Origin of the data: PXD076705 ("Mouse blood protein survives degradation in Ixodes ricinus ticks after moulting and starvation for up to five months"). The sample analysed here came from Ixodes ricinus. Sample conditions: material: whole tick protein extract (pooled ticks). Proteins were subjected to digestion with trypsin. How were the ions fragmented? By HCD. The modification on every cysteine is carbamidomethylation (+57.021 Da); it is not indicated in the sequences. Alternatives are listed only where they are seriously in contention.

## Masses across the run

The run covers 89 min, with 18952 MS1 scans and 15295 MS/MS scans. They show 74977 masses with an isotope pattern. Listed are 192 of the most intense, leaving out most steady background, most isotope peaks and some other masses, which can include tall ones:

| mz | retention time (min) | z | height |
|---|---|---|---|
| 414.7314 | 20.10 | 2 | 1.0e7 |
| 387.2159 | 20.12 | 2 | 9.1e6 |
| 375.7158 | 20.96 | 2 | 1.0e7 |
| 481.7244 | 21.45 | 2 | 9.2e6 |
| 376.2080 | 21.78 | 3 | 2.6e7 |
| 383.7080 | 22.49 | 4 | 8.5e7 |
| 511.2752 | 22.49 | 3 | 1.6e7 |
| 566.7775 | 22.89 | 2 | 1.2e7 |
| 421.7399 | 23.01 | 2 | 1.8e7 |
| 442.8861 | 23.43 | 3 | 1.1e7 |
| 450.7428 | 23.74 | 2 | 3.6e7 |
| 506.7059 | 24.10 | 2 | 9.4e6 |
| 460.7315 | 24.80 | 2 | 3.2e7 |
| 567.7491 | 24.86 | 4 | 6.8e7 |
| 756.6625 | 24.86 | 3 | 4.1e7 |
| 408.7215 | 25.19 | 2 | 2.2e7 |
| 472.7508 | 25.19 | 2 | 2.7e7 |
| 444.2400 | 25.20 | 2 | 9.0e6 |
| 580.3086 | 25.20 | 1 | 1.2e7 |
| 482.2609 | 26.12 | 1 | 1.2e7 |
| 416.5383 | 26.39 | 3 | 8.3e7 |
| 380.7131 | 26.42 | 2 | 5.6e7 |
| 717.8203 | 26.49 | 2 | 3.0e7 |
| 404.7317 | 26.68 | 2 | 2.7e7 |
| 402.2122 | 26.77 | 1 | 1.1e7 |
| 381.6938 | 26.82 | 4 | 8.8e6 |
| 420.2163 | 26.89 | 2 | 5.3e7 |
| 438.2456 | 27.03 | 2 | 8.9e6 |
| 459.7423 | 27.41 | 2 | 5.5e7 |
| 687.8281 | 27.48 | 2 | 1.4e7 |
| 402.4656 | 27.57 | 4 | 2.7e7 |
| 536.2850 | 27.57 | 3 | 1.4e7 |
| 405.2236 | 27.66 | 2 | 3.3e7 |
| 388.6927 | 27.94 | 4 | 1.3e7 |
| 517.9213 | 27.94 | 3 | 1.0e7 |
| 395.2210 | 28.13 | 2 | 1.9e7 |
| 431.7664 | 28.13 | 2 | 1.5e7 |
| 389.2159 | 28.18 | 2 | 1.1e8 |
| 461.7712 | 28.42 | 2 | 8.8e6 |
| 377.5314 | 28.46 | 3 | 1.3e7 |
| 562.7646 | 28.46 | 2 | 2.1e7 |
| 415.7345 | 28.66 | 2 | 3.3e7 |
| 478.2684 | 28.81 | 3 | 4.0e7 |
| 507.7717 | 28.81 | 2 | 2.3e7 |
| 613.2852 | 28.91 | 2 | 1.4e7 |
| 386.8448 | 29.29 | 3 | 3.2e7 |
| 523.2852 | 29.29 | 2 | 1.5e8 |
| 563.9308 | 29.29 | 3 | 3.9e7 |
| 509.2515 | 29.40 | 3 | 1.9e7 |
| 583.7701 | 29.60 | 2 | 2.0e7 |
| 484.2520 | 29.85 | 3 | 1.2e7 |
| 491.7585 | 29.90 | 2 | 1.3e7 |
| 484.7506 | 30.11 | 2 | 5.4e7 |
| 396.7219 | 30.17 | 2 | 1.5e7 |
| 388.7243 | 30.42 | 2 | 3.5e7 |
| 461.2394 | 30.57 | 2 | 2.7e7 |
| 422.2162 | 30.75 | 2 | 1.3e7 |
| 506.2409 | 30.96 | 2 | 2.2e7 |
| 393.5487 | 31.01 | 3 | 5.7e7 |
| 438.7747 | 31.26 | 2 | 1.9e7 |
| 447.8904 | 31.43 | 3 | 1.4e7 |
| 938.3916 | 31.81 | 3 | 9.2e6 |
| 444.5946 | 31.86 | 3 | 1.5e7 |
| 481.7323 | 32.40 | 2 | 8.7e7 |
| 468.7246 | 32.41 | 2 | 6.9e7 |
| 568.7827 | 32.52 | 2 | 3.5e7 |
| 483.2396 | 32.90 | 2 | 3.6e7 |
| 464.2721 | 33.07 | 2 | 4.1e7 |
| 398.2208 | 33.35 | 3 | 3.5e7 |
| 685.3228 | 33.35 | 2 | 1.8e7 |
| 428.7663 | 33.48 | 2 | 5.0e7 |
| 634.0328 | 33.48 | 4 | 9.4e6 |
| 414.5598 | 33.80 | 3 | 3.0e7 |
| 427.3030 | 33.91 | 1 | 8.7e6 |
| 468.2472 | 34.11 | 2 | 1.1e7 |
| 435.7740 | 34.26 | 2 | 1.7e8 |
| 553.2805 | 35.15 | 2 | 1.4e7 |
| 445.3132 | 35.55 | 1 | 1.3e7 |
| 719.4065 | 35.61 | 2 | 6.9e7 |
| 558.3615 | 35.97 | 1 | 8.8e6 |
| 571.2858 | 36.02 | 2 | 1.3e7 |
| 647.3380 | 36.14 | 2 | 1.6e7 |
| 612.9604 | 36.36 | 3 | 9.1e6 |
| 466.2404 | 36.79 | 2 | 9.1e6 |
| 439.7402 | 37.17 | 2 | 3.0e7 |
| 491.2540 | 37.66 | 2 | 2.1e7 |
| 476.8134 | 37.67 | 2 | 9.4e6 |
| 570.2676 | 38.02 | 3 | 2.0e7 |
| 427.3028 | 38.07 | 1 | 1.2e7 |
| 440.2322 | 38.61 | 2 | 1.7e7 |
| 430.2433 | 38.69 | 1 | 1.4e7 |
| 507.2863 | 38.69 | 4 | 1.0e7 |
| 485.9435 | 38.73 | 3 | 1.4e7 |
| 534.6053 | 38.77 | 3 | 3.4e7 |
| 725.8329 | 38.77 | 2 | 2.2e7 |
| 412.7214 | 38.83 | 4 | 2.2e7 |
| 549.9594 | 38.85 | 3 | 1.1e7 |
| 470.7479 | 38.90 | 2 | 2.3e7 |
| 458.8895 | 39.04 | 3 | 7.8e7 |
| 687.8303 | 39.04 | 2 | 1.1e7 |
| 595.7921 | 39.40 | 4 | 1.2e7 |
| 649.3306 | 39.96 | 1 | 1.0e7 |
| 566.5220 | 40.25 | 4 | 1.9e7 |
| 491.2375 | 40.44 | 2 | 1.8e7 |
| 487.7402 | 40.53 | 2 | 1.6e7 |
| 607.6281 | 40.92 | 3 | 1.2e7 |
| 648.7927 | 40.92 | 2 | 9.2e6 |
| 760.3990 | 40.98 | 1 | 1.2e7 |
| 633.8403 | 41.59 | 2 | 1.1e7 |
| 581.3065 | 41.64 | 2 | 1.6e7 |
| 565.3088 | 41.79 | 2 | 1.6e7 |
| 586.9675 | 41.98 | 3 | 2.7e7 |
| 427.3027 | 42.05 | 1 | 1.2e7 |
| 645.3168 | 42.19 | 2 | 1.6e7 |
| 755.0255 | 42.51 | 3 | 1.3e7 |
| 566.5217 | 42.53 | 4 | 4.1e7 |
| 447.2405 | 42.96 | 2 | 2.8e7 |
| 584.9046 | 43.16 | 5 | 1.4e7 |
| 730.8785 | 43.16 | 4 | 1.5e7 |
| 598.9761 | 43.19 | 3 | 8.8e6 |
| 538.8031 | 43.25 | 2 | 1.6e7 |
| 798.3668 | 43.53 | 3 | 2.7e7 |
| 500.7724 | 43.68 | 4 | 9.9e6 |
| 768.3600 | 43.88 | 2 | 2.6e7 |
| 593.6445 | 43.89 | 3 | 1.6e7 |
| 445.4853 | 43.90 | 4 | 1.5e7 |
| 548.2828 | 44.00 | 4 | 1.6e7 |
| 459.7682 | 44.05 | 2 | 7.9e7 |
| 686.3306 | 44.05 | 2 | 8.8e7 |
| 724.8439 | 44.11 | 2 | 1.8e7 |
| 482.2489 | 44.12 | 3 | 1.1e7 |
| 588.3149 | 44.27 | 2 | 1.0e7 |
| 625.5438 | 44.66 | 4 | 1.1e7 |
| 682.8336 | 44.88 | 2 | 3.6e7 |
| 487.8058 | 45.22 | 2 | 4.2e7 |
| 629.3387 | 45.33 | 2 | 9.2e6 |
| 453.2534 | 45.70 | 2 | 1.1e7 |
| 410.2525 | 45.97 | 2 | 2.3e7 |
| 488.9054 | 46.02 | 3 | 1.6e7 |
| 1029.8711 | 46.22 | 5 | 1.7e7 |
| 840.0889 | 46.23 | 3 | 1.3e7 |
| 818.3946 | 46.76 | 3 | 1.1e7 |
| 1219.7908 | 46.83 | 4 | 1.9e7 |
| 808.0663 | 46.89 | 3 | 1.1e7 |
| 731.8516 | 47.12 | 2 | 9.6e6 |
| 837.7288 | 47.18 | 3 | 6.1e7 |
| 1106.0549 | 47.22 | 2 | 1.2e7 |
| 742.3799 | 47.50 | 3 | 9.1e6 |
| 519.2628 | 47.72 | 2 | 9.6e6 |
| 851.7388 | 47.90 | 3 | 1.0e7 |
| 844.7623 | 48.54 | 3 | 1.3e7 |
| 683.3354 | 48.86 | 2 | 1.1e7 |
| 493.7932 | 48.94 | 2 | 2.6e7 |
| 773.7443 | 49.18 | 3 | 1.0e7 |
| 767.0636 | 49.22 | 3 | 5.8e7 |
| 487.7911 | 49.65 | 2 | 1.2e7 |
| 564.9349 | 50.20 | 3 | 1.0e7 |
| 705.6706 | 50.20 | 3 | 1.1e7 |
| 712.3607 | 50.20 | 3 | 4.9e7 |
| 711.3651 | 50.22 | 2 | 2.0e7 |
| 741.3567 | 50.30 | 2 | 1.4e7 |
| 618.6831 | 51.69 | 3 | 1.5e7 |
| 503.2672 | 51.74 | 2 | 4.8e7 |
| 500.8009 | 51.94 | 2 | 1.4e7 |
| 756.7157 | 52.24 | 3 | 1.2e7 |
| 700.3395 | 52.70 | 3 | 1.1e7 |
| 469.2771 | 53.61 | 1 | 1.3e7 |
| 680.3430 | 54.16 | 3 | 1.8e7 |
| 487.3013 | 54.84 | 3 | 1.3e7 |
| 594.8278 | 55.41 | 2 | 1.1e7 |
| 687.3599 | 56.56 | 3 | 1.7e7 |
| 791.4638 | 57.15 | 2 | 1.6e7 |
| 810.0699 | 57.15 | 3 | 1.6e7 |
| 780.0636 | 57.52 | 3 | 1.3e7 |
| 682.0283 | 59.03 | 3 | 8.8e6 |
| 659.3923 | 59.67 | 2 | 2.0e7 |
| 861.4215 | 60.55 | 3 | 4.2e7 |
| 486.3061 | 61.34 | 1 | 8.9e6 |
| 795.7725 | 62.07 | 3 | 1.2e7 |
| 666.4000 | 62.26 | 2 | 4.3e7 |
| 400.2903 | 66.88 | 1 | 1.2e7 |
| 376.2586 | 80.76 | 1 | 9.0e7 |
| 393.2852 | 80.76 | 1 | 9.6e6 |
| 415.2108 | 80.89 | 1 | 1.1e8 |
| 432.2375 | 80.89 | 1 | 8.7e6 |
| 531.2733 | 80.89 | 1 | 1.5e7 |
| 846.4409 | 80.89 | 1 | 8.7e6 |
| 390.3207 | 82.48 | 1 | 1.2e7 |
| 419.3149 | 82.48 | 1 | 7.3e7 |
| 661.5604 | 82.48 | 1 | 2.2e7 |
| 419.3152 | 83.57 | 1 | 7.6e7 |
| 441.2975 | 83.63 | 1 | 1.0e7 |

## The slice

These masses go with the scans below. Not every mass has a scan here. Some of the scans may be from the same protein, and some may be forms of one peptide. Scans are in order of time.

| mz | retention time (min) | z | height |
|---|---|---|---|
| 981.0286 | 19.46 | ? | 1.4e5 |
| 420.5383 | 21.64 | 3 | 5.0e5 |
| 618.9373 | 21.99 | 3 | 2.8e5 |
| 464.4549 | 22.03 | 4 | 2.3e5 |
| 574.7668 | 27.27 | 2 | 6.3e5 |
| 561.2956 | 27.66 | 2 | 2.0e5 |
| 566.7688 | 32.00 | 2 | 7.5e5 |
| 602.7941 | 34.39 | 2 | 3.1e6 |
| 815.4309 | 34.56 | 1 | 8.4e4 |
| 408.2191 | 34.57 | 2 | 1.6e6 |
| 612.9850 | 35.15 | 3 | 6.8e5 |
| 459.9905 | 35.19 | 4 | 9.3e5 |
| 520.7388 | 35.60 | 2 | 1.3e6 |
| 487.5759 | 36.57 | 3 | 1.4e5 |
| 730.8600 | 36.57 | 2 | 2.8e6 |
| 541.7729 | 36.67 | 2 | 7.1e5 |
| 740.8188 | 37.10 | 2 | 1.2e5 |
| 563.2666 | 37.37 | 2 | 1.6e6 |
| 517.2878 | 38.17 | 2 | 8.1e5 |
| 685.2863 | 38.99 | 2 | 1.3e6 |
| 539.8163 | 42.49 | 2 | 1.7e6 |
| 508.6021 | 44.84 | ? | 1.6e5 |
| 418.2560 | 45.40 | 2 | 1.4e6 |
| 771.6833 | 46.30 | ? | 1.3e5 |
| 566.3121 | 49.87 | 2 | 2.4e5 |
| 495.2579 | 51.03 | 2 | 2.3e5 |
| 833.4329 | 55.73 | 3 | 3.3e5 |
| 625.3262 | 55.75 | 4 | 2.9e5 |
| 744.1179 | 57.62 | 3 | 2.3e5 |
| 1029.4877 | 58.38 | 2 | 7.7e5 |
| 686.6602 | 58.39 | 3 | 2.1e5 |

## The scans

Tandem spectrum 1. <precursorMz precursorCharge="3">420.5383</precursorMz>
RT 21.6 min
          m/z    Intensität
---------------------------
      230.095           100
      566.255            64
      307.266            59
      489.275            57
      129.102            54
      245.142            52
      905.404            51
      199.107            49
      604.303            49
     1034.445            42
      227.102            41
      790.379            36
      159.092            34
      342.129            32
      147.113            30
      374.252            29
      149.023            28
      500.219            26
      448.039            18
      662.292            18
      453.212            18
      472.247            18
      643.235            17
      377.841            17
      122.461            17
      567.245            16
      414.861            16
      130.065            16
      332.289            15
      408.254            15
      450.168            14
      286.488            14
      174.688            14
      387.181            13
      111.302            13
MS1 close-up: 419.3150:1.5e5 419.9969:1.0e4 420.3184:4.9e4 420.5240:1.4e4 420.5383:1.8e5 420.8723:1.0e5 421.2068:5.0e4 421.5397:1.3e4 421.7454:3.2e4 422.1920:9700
Best hit: KPEDWDDRAK (prob. 0.99)
Source protein: Calreticulin (A0A0K8RN83)
Annotated peaks: 566.26 [y9 2+] | 489.28 [y4] | 129.10 [y1-H2O] | 245.14 [y4 2+] | 905.40 [y7] | 604.30 [y5] | 1034.45 [y8] | 227.10 [b4-NH3 2+] | 790.38 [y6] | 159.09 [immonium W] | 342.13 [PED internal] | 147.11 [y1] | 374.25 [y3] | 453.21 [y7 2+] | 472.25 [y4-NH3] | 643.24 [PEDWD internal] | 377.84 [y9 3+] | 414.86 [prec-NH3 3+] | 387.18 [y6-NH3 2+]

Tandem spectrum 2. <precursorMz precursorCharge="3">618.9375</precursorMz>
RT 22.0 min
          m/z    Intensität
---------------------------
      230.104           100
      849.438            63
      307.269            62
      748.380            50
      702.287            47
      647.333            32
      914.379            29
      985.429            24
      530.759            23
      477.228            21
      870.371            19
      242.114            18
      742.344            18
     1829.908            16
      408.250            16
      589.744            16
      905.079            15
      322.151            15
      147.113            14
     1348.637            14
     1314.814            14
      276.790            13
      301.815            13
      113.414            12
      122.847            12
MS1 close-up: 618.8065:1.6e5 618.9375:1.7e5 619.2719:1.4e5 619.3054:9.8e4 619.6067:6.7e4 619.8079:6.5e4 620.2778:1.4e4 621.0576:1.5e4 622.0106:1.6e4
Best hit: KEDEEAPAAGDAEEEHK (prob. 0.90)
Source protein: Calreticulin (A0A0K8RN83)
Annotated peaks: 702.29 [b6] | 914.38 [y8] | 985.43 [y9] | 870.37 [b8] | 742.34 [y6] | 147.11 [y1]

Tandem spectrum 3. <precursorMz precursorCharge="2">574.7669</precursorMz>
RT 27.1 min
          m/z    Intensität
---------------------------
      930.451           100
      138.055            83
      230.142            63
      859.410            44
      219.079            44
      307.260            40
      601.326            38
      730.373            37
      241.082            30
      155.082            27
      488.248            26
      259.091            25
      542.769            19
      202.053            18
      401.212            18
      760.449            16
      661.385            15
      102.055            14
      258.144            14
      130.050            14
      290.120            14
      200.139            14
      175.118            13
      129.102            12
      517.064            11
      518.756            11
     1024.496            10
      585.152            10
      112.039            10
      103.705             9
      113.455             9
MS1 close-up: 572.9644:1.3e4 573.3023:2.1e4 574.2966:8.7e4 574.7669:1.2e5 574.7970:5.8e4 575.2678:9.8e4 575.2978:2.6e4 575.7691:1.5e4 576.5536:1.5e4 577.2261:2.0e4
Best hit: AM[Oxidation]AEELSPER (prob. 0.99)
Source protein: Putative cysteine s-methyltransferase (V5HKG8)
Annotated peaks: 930.45 [y8] | 859.41 [y7] | 219.08 [b2] | 601.33 [y5] | 730.37 [y6] | 241.08 [EE-H2O internal] | 155.08 [b2-CH4SO] | 488.25 [y4] | 259.09 [EE internal] | 401.21 [y3] | 102.06 [immonium E] | 290.12 [b3] | 175.12 [y1]

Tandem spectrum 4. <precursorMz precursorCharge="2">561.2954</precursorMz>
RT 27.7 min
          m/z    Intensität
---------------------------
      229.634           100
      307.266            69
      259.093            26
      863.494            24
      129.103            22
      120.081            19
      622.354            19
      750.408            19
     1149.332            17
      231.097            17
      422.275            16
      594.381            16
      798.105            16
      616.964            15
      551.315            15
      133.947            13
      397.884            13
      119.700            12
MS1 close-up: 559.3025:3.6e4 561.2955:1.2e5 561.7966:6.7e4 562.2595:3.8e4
Best hit: EEIQAEFKK (prob. 0.99)
Source protein: Putative cysteine s-methyltransferase (V5HKG8)
Annotated peaks: 259.09 [b2] | 863.49 [y7] | 129.10 [y1-H2O] | 120.08 [immonium F] | 622.35 [y5] | 750.41 [y6] | 231.10 [a2] | 422.28 [y3] | 551.32 [y4]

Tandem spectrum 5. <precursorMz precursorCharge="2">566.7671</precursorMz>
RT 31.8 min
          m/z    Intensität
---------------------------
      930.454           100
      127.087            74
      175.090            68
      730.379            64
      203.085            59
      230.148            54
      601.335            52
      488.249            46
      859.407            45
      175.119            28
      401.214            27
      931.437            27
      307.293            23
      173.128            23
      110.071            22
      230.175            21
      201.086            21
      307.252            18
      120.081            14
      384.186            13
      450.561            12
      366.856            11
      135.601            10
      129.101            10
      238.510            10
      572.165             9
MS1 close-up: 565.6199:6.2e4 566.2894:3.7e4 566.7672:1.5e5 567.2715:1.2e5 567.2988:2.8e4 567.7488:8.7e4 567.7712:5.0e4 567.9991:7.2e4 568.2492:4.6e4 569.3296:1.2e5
Compared with scan 3, this peptide measures about 16.00 Da lighter. Recurring here: that scan's y1, y3, y4, y5, y6, y7 and y8. Moved by the same mass: scan 3's b2 to 203.09.
Best hit: AMAEELSPER (prob. 0.99)
Source protein: Putative cysteine s-methyltransferase (V5HKG8)
Annotated peaks: 930.45 [y8] | 175.09 [a2] | 730.38 [y6] | 203.09 [b2] | 601.34 [y5] | 488.25 [y4] | 859.41 [y7] | 175.12 [y1] | 401.21 [y3] | 201.09 [AE internal] | 384.19 [y3-NH3]

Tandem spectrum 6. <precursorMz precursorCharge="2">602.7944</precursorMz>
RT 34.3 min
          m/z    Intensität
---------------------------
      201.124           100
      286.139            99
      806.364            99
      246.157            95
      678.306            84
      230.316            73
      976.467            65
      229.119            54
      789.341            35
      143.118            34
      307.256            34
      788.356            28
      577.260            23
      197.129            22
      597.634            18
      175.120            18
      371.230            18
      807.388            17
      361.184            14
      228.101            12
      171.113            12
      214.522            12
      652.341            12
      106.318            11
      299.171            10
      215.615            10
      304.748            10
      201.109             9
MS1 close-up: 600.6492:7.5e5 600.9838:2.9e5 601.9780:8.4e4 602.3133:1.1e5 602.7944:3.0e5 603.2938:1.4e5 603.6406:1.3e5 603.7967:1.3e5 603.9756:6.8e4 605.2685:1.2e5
Best hit: DLGIQTSEDAR (prob. 0.99)
Source protein: Calreticulin (A0A0K8RN83)
Annotated peaks: 201.12 [a2] | 286.14 [b3] | 806.36 [y7] | 246.16 [y2] | 678.31 [y6] | 976.47 [y9] | 229.12 [b2] | 789.34 [y7-NH3] | 143.12 [LG-CO internal] | 788.36 [y7-H2O] | 577.26 [y5] | 175.12 [y1] | 361.18 [y3] | 171.11 [LG internal] | 299.17 [GIQ internal]

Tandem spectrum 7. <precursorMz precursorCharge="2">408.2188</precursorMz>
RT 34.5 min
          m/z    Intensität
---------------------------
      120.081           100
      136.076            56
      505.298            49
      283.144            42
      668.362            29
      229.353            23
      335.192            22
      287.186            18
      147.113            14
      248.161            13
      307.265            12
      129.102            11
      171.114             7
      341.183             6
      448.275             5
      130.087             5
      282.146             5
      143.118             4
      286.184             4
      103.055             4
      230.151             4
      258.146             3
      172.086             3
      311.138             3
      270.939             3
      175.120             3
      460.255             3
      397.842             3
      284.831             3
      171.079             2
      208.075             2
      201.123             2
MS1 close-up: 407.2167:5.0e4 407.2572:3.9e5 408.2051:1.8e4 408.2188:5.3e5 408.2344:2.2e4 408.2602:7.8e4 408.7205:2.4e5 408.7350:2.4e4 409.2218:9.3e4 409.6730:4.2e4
Best hit: FYGLSTK (prob. 0.99)
Source protein: Calreticulin (A0A0K8RN83)
Annotated peaks: 120.08 [immonium F] | 136.08 [immonium Y] | 505.30 [y5] | 283.14 [a2] | 668.36 [y6] | 335.19 [y3] | 147.11 [y1] | 248.16 [y2] | 129.10 [y1-H2O] | 171.11 [GL internal] | 448.28 [y4] | 130.09 [y1-NH3] | 143.12 [GL-CO internal] | 230.15 [y2-H2O] | 258.15 [GLS internal] | 311.14 [b2] | 201.12 [LS internal]

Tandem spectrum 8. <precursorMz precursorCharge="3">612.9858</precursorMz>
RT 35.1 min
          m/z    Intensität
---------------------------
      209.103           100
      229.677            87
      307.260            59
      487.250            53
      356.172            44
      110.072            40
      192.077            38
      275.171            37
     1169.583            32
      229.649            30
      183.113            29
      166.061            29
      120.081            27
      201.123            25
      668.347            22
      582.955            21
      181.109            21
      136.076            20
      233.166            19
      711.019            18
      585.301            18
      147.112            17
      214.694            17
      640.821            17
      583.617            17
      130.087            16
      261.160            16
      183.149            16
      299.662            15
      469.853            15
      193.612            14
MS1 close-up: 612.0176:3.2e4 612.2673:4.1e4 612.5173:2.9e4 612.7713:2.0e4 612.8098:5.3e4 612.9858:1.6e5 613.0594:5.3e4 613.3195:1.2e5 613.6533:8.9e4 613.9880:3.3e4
Best hit: AHFIAQPLAYHTPDAGK (prob. 0.90)
Source protein: Putative cysteine s-methyltransferase (V5HKG8)
Annotated peaks: 209.10 [b2] | 487.25 [y5] | 356.17 [b3] | 110.07 [immonium H] | 275.17 [y3] | 1169.58 [y11] | 120.08 [immonium F] | 668.35 [b6] | 181.11 [a2] | 136.08 [immonium Y] | 233.17 [FI-CO internal] | 585.30 [y11 2+] | 147.11 [y1] | 640.82 [y12-NH3 2+] | 130.09 [y1-NH3] | 261.16 [FI internal]

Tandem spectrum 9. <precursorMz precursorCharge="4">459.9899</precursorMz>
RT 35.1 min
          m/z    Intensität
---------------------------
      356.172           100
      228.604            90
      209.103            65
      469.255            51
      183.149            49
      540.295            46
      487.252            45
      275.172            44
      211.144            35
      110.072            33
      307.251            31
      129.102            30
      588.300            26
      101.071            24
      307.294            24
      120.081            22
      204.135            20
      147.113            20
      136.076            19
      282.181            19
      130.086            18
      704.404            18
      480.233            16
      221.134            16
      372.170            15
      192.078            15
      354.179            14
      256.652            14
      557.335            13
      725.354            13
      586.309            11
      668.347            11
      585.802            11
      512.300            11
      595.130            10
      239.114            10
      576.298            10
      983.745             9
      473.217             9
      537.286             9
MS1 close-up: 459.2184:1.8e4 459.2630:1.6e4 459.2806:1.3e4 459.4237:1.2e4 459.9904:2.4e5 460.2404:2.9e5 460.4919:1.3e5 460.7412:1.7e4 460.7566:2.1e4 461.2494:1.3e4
Same neutral mass as scan 8, in a different charge state and at about the same time. Shared peaks include scan 8's b2, b3, b6, y1, y3 and y5.
Best hit: AHFIAQPLAYHTPDAGK (prob. 0.99)
Source protein: Putative cysteine s-methyltransferase (V5HKG8)
Annotated peaks: 356.17 [b3] | 209.10 [b2] | 469.26 [b4] | 183.15 [PL-CO internal] | 540.30 [b5] | 487.25 [y5] | 275.17 [y3] | 211.14 [PL internal] | 110.07 [immonium H] | 129.10 [y1-H2O] | 588.30 [y6] | 101.07 [immonium Q] | 120.08 [immonium F] | 204.14 [y2] | 147.11 [y1] | 136.08 [immonium Y] | 282.18 [PLA internal] | 130.09 [y1-NH3] | 480.23 [y9 2+] | 372.17 [AYH internal] | 354.18 [y7-H2O 2+] | 725.35 [y7] | 668.35 [b6] | 512.30 [a5] | 239.11 [HT internal] | 576.30 [y11-H2O 2+] | 473.22 [AYHT internal]

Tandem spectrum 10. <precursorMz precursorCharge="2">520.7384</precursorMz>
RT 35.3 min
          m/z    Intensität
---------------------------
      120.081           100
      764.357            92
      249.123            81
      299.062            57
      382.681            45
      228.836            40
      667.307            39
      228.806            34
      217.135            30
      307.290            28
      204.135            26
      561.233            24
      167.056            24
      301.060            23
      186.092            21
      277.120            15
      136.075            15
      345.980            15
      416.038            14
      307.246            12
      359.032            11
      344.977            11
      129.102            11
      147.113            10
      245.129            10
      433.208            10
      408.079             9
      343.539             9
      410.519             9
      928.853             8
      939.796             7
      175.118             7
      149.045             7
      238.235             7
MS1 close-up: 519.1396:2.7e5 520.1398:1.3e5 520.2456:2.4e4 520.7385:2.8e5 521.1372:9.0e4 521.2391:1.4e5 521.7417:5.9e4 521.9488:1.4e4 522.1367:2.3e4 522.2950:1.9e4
Best hit: FEPFSNDGK (prob. 0.85)
Source protein: Calreticulin (A0A0K8RN83)
Annotated peaks: 120.08 [immonium F] | 764.36 [y7] | 249.12 [a2] | 382.68 [y7 2+] | 667.31 [y6] | 217.14 [PF-CO internal] | 204.14 [y2] | 561.23 [PFSND internal] | 277.12 [b2] | 129.10 [y1-H2O] | 147.11 [y1] | 245.13 [PF internal] | 433.21 [y4]

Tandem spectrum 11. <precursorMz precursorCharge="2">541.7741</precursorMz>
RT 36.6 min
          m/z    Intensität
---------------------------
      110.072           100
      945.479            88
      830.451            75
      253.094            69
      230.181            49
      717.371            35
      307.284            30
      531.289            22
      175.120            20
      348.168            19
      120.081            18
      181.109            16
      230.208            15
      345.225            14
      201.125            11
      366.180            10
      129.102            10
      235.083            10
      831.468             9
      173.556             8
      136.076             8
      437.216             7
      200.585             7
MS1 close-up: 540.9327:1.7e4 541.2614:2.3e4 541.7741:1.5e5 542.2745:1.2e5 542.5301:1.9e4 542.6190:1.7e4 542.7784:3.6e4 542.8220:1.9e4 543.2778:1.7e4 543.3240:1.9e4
Best hit: HDLWGEGLR (prob. 0.99)
Source protein: Putative cysteine s-methyltransferase (V5HKG8)
Annotated peaks: 110.07 [immonium H] | 945.48 [y8] | 830.45 [y7] | 253.09 [b2] | 717.37 [y6] | 531.29 [y5] | 175.12 [y1] | 348.17 [b3-H2O] | 345.23 [y3] | 366.18 [b3] | 235.08 [b2-H2O]

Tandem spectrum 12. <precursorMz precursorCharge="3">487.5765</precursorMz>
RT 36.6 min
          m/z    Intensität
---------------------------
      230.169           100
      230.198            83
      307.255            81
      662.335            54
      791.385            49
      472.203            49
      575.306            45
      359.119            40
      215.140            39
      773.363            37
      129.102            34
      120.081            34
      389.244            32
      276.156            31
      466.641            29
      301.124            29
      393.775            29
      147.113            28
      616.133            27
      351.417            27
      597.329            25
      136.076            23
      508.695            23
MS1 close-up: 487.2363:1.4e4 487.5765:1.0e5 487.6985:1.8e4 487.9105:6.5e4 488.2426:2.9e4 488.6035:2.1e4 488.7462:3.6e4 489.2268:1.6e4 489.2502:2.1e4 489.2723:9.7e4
Best hit: IDNEVVESGELEK (prob. 0.99)
Source protein: Calreticulin (A0A0K8RN83)
Annotated peaks: 662.34 [y6] | 791.39 [y7] | 472.20 [b4] | 575.31 [y5] | 359.12 [DNE internal] | 773.36 [y7-H2O] | 129.10 [y1-H2O] | 389.24 [y3] | 276.16 [y2] | 147.11 [y1]

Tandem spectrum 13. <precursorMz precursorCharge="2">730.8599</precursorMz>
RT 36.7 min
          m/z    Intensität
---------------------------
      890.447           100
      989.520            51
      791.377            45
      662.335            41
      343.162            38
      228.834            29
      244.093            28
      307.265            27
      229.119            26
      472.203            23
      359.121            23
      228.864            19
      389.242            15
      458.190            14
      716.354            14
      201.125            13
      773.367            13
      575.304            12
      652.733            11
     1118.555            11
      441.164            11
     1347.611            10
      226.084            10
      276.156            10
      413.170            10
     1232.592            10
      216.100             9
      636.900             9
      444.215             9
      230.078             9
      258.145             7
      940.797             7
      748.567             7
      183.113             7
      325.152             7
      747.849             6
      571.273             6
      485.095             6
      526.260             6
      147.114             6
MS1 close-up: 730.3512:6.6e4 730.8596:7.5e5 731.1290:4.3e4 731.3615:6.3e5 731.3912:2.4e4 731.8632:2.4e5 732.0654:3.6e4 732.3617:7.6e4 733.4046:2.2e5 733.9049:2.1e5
The same neutral mass as scan 12, at another charge and at about the same time. Recurring here: scan 12's b4, y1, y2, y3, y5, y6 and y7.
Best hit: IDNEVVESGELEK (prob. 0.99)
Source protein: Calreticulin (A0A0K8RN83)
Annotated peaks: 890.45 [y8] | 989.52 [y9] | 791.38 [y7] | 662.34 [y6] | 343.16 [b3] | 244.09 [NE internal] | 229.12 [b2] | 472.20 [b4] | 359.12 [DNE internal] | 389.24 [y3] | 458.19 [DNEV internal] | 201.13 [a2] | 773.37 [y7-H2O] | 575.30 [y5] | 1118.56 [y10] | 1347.61 [y12] | 226.08 [NE-H2O internal] | 276.16 [y2] | 1232.59 [y11] | 216.10 [NE-CO internal] | 230.08 [DN internal] | 258.15 [y2-H2O] | 325.15 [b3-H2O] | 571.27 [b5] | 147.11 [y1]

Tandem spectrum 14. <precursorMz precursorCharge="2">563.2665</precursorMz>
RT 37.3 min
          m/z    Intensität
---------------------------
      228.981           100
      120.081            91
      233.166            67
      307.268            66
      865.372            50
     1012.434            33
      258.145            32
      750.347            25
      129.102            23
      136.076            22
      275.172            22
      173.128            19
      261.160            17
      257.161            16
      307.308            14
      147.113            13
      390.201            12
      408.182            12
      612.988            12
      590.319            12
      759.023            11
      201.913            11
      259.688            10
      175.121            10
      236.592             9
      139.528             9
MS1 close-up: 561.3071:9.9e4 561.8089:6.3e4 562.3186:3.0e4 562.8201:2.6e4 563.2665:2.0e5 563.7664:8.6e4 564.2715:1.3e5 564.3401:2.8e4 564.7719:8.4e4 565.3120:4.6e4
Best hit: LFDCSLDQK (prob. 0.99)
Source protein: Calreticulin (A0A0K8RN83)
Annotated peaks: 120.08 [immonium F] | 233.17 [a2] | 865.37 [y7] | 1012.43 [y8] | 258.15 [y2-NH3] | 750.35 [y6] | 129.10 [y1-H2O] | 275.17 [y2] | 261.16 [b2] | 257.16 [y2-H2O] | 147.11 [y1] | 390.20 [y3] | 590.32 [y5]

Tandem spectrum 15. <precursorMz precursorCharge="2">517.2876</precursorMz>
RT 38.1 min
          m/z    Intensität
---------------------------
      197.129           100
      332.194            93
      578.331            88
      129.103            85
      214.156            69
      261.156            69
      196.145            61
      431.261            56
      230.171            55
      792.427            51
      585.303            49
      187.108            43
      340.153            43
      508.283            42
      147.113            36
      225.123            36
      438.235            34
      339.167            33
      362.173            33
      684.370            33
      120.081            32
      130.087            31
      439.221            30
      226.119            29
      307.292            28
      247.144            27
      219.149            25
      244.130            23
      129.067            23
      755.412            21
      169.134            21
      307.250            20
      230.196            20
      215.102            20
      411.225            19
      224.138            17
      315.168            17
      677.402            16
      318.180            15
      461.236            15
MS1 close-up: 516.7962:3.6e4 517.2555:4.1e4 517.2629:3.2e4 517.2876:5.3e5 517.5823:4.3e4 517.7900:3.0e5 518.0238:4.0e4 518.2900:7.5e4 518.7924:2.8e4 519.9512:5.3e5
Best hit: QIDVFVANK (prob. 0.99)
Source protein: Putative cysteine s-methyltransferase (V5HKG8)
Annotated peaks: 332.19 [y3] | 578.33 [y5] | 129.10 [y1-H2O] | 214.16 [a2] | 261.16 [y2] | 431.26 [y4] | 792.43 [y7] | 585.30 [b5-H2O] | 187.11 [DV-CO internal] | 340.15 [b3-NH3] | 508.28 [prec-H2O 2+] | 147.11 [y1] | 225.12 [b2-NH3] | 438.24 [b4-H2O] | 339.17 [b3-H2O] | 362.17 [DVF internal] | 684.37 [b6-H2O] | 120.08 [immonium F] | 130.09 [y1-NH3] | 439.22 [b4-NH3] | 247.14 [VF internal] | 219.15 [VF-CO internal] | 244.13 [y2-NH3] | 755.41 [b7-H2O] | 215.10 [DV internal] | 224.14 [b2-H2O] | 315.17 [y3-NH3] | 677.40 [y6] | 318.18 [FVA internal]

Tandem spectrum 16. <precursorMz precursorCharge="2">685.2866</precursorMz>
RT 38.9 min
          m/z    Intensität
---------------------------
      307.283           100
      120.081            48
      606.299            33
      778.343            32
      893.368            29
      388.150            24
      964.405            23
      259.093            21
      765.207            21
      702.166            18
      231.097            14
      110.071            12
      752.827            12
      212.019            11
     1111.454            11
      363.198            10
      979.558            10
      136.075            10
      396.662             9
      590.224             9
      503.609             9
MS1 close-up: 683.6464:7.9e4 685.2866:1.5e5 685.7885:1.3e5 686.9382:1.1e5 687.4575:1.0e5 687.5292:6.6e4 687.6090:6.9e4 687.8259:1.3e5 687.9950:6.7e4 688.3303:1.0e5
Best hit: EEFADGDGWTSR (prob. 0.99)
Source protein: Calreticulin (A0A0K8RN83)
Annotated peaks: 120.08 [immonium F] | 606.30 [y5] | 778.34 [y7] | 893.37 [y8] | 388.15 [b3-H2O] | 964.41 [y9] | 259.09 [b2] | 231.10 [a2] | 363.20 [y3]

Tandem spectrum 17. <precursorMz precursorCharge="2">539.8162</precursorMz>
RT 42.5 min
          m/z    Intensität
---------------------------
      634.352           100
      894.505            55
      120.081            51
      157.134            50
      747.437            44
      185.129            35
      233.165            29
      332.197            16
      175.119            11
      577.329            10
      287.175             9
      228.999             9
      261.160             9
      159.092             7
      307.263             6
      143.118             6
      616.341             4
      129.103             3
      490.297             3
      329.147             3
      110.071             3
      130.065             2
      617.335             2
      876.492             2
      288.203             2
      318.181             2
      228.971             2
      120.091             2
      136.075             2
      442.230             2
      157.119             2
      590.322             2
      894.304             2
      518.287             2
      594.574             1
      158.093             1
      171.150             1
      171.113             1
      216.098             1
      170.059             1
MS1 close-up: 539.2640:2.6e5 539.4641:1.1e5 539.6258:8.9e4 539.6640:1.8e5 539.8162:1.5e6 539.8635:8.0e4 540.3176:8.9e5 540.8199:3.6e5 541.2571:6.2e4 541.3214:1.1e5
Best hit: AIFLGSTTIR (prob. 0.99)
Source protein: Uncharacterized protein (V5H859)
Annotated peaks: 634.35 [y6] | 894.51 [y8] | 120.08 [immonium F] | 157.13 [a2] | 747.44 [y7] | 185.13 [b2] | 233.17 [IF-CO internal] | 332.20 [b3] | 175.12 [y1] | 577.33 [y5] | 261.16 [IF internal] | 143.12 [LG-CO internal] | 616.34 [y6-H2O] | 490.30 [y4] | 876.49 [y8-H2O] | 288.20 [y2] | 318.18 [FLG internal] | 158.09 [y1-NH3] | 171.11 [LG internal]

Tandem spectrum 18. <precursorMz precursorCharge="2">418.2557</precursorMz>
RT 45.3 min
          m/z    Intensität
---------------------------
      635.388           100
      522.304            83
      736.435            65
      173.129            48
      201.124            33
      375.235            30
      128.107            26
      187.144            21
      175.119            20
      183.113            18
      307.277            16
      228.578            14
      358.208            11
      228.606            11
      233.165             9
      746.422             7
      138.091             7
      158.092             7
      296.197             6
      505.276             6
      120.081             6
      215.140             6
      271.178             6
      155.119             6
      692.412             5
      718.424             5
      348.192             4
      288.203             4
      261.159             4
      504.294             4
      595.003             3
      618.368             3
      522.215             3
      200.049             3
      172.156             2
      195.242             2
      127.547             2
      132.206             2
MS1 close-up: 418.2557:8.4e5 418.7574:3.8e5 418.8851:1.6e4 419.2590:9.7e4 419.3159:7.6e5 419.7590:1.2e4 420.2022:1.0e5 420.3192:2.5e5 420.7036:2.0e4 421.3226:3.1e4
Best hit: VTLFSLR (prob. 0.99)
Source protein: Uncharacterized protein (V5H859)
Annotated peaks: 635.39 [y5] | 522.30 [y4] | 736.44 [y6] | 173.13 [a2] | 201.12 [b2] | 375.24 [y3] | 187.14 [TL-CO internal] | 175.12 [y1] | 183.11 [b2-H2O] | 358.21 [y3-NH3] | 233.17 [LF-CO internal] | 158.09 [y1-NH3] | 296.20 [b3-H2O] | 505.28 [y4-NH3] | 120.08 [immonium F] | 215.14 [TL internal] | 271.18 [y2-NH3] | 718.42 [y6-H2O] | 348.19 [LFS internal] | 288.20 [y2] | 261.16 [LF internal] | 504.29 [y4-H2O]

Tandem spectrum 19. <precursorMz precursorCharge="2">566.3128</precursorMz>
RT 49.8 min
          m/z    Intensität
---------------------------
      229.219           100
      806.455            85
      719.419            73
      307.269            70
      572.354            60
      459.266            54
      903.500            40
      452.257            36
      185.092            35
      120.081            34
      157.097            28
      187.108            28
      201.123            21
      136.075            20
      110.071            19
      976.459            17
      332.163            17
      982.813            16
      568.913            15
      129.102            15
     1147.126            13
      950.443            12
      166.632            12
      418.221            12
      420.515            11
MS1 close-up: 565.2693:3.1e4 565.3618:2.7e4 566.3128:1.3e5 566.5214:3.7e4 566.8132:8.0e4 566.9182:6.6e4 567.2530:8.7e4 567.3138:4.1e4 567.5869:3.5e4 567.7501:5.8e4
Best hit: LDPSFLGNLR (prob. 0.99)
Source protein: Putative nucleoside hydrolase (A0A131Y4A6)
Annotated peaks: 806.46 [y7] | 719.42 [y6] | 572.35 [y5] | 459.27 [y4] | 903.50 [y8] | 452.26 [y8 2+] | 185.09 [PS internal] | 120.08 [immonium F] | 157.10 [PS-CO internal] | 201.12 [a2] | 332.16 [PSF internal]

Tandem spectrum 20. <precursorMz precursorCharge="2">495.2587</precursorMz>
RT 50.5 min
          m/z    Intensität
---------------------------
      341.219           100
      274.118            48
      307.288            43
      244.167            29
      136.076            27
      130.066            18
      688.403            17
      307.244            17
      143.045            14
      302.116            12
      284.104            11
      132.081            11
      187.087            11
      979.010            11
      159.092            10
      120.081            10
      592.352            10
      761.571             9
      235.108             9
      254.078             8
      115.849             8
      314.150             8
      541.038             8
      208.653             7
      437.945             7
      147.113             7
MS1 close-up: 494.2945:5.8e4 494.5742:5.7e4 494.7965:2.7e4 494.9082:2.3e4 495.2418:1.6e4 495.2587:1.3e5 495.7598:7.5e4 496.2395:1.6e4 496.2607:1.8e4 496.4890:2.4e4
Best hit: DWSFLPPK (prob. 0.95)
Source protein: Calreticulin (A0A0K8RN83)
Annotated peaks: 341.22 [y3] | 274.12 [a2] | 244.17 [y2] | 688.40 [y6] | 302.12 [b2] | 284.10 [b2-H2O] | 159.09 [immonium W] | 120.08 [immonium F] | 235.11 [SF internal] | 147.11 [y1]

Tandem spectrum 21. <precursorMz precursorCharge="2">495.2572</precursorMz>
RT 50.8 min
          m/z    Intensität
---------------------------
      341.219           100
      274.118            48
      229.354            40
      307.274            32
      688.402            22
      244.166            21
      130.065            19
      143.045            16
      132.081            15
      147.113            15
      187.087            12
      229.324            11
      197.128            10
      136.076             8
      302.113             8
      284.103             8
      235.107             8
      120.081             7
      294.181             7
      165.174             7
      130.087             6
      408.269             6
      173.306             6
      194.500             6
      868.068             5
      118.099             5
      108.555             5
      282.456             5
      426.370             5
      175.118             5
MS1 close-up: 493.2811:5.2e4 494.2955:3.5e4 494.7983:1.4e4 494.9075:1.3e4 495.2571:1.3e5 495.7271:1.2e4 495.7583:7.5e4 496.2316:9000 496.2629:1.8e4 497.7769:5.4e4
The same precursor as scan 20 and at about the same time. The peaks in common include that scan's b2, y1, y2, y3 and y6.
Best hit: DWSFLPPK (prob. 0.95)
Source protein: Calreticulin (A0A0K8RN83)
Annotated peaks: 341.22 [y3] | 274.12 [a2] | 688.40 [y6] | 244.17 [y2] | 147.11 [y1] | 302.11 [b2] | 284.10 [b2-H2O] | 235.11 [SF internal] | 120.08 [immonium F] | 130.09 [y1-NH3]

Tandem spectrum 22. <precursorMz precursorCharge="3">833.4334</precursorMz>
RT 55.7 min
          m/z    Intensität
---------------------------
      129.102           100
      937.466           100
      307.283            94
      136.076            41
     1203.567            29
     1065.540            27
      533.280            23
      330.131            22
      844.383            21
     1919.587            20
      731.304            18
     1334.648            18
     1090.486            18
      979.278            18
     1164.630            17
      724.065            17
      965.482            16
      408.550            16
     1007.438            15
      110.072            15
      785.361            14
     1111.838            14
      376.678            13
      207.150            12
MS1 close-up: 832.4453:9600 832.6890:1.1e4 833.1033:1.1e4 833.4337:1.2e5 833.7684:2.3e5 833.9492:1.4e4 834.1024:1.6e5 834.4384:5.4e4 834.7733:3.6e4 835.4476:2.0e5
Best hit: DDVYTHLYTLIVKPDNTYTVK (prob. 0.90)
Source protein: Calreticulin (A0A0K8RN83)
Annotated peaks: 129.10 [y1-H2O] | 937.47 [y8] | 136.08 [immonium Y] | 1203.57 [b10-H2O] | 1065.54 [y9] | 533.28 [y9 2+] | 330.13 [b3] | 844.38 [b7] | 731.30 [b6] | 1334.65 [b11] | 1090.49 [b9-H2O] | 1164.63 [y10] | 1007.44 [b8] | 110.07 [immonium H]

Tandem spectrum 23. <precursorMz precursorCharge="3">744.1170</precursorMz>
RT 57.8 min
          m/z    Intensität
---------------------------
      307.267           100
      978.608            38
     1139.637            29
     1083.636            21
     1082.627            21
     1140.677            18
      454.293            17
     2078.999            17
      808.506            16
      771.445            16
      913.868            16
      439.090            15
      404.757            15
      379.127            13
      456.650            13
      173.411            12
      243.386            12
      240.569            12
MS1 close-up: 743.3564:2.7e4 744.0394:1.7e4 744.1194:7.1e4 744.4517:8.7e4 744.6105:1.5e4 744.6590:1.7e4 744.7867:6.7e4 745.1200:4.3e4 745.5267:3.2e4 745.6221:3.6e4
Best hit: ARPGVITLVALGPLTNVALAQR (prob. 0.90)
Source protein: Putative nucleoside hydrolase (A0A131Y4A6)
Annotated peaks: 978.61 [b10] | 1139.64 [y11] | 1083.64 [y10 isotope] | 1082.63 [y10] | 454.29 [b9 2+] | 808.51 [b8] | 771.45 [y7] | 404.76 [b8 2+]

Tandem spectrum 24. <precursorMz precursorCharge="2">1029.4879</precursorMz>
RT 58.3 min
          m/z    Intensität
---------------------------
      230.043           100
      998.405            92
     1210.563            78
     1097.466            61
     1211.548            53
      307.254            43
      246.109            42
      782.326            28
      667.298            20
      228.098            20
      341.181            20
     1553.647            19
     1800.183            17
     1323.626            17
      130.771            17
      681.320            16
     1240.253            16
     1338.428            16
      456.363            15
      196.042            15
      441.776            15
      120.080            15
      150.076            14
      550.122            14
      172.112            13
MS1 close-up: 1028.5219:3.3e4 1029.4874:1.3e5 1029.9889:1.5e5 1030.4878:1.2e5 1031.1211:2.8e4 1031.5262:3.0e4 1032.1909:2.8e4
Best hit: SGTIFDNILVTDDEEYAR (prob. 0.90)
Source protein: Calreticulin (A0A0K8RN83)
Annotated peaks: 998.41 [y8] | 1210.56 [y10] | 1097.47 [y9] | 246.11 [b3] | 782.33 [y6] | 667.30 [y5] | 228.10 [b3-H2O] | 341.18 [b4-H2O] | 1323.63 [y11] | 120.08 [immonium F]

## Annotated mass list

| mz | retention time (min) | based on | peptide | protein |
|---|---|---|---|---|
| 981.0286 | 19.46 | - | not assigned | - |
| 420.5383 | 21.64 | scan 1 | KPEDWDDRAK | Calreticulin (A0A0K8RN83) |
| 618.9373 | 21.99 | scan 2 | KEDEEAPAAGDAEEEHK | Calreticulin (A0A0K8RN83) |
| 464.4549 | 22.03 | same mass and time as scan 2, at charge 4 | KEDEEAPAAGDAEEEHK | Calreticulin (A0A0K8RN83) |
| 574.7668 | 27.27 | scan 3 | AM[Oxidation]AEELSPER | Putative cysteine s-methyltransferase (V5HKG8) |
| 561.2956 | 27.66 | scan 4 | EEIQAEFKK | Putative cysteine s-methyltransferase (V5HKG8) |
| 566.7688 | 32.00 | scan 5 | AMAEELSPER | Putative cysteine s-methyltransferase (V5HKG8) |
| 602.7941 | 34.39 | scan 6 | DLGIQTSEDAR | Calreticulin (A0A0K8RN83) |
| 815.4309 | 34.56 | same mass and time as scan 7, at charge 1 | FYGLSTK | Calreticulin (A0A0K8RN83) |
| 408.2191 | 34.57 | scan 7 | FYGLSTK | Calreticulin (A0A0K8RN83) |
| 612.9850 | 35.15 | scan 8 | AHFIAQPLAYHTPDAGK | Putative cysteine s-methyltransferase (V5HKG8) |
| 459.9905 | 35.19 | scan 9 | AHFIAQPLAYHTPDAGK | Putative cysteine s-methyltransferase (V5HKG8) |
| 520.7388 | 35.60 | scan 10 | FEPFSNDGK | Calreticulin (A0A0K8RN83) |
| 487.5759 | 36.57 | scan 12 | IDNEVVESGELEK | Calreticulin (A0A0K8RN83) |
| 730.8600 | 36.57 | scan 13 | IDNEVVESGELEK | Calreticulin (A0A0K8RN83) |
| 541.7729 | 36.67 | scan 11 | HDLWGEGLR | Putative cysteine s-methyltransferase (V5HKG8) |
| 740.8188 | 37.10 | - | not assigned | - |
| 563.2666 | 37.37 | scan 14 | LFDCSLDQK | Calreticulin (A0A0K8RN83) |
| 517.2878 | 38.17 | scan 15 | QIDVFVANK | Putative cysteine s-methyltransferase (V5HKG8) |
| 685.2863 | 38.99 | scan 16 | EEFADGDGWTSR | Calreticulin (A0A0K8RN83) |
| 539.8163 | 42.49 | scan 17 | AIFLGSTTIR | Uncharacterized protein (V5H859) |
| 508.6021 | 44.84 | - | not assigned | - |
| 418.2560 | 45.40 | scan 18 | VTLFSLR | Uncharacterized protein (V5H859) |
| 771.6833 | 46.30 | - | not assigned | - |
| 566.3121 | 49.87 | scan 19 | LDPSFLGNLR | Putative nucleoside hydrolase (A0A131Y4A6) |
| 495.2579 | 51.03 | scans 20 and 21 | DWSFLPPK | Calreticulin (A0A0K8RN83) |
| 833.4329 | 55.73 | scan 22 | DDVYTHLYTLIVKPDNTYTVK | Calreticulin (A0A0K8RN83) |
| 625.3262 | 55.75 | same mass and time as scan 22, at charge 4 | DDVYTHLYTLIVKPDNTYTVK | Calreticulin (A0A0K8RN83) |
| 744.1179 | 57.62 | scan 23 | ARPGVITLVALGPLTNVALAQR | Putative nucleoside hydrolase (A0A131Y4A6) |
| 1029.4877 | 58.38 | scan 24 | SGTIFDNILVTDDEEYAR | Calreticulin (A0A0K8RN83) |
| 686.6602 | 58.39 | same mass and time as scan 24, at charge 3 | SGTIFDNILVTDDEEYAR | Calreticulin (A0A0K8RN83) |

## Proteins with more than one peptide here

- Scans 1, 2, 6, 7, 10, 12, 13, 14, 16, 20, 21, 22 and 24: 11 peptides of Calreticulin (A0A0K8RN83). These scans cover residues 24-35, 63-89, 112-120, 165-206, 215-224, 323-340 and 391-407 of its 413 residues.
- Scans 3, 4, 5, 8, 9, 11 and 15: 5 peptides of Putative cysteine s-methyltransferase (V5HKG8). These scans cover residues 127-144, 234-250, 301-310 and 321-329 of its 396 residues.
- Scans 17 and 18: 2 peptides of Uncharacterized protein (V5H859). These scans cover residues 49-58 and 79-85 of its 157 residues.
- Scans 19 and 23: 2 peptides of Putative nucleoside hydrolase (A0A131Y4A6). These scans cover residues 123-154 of its 323 residues.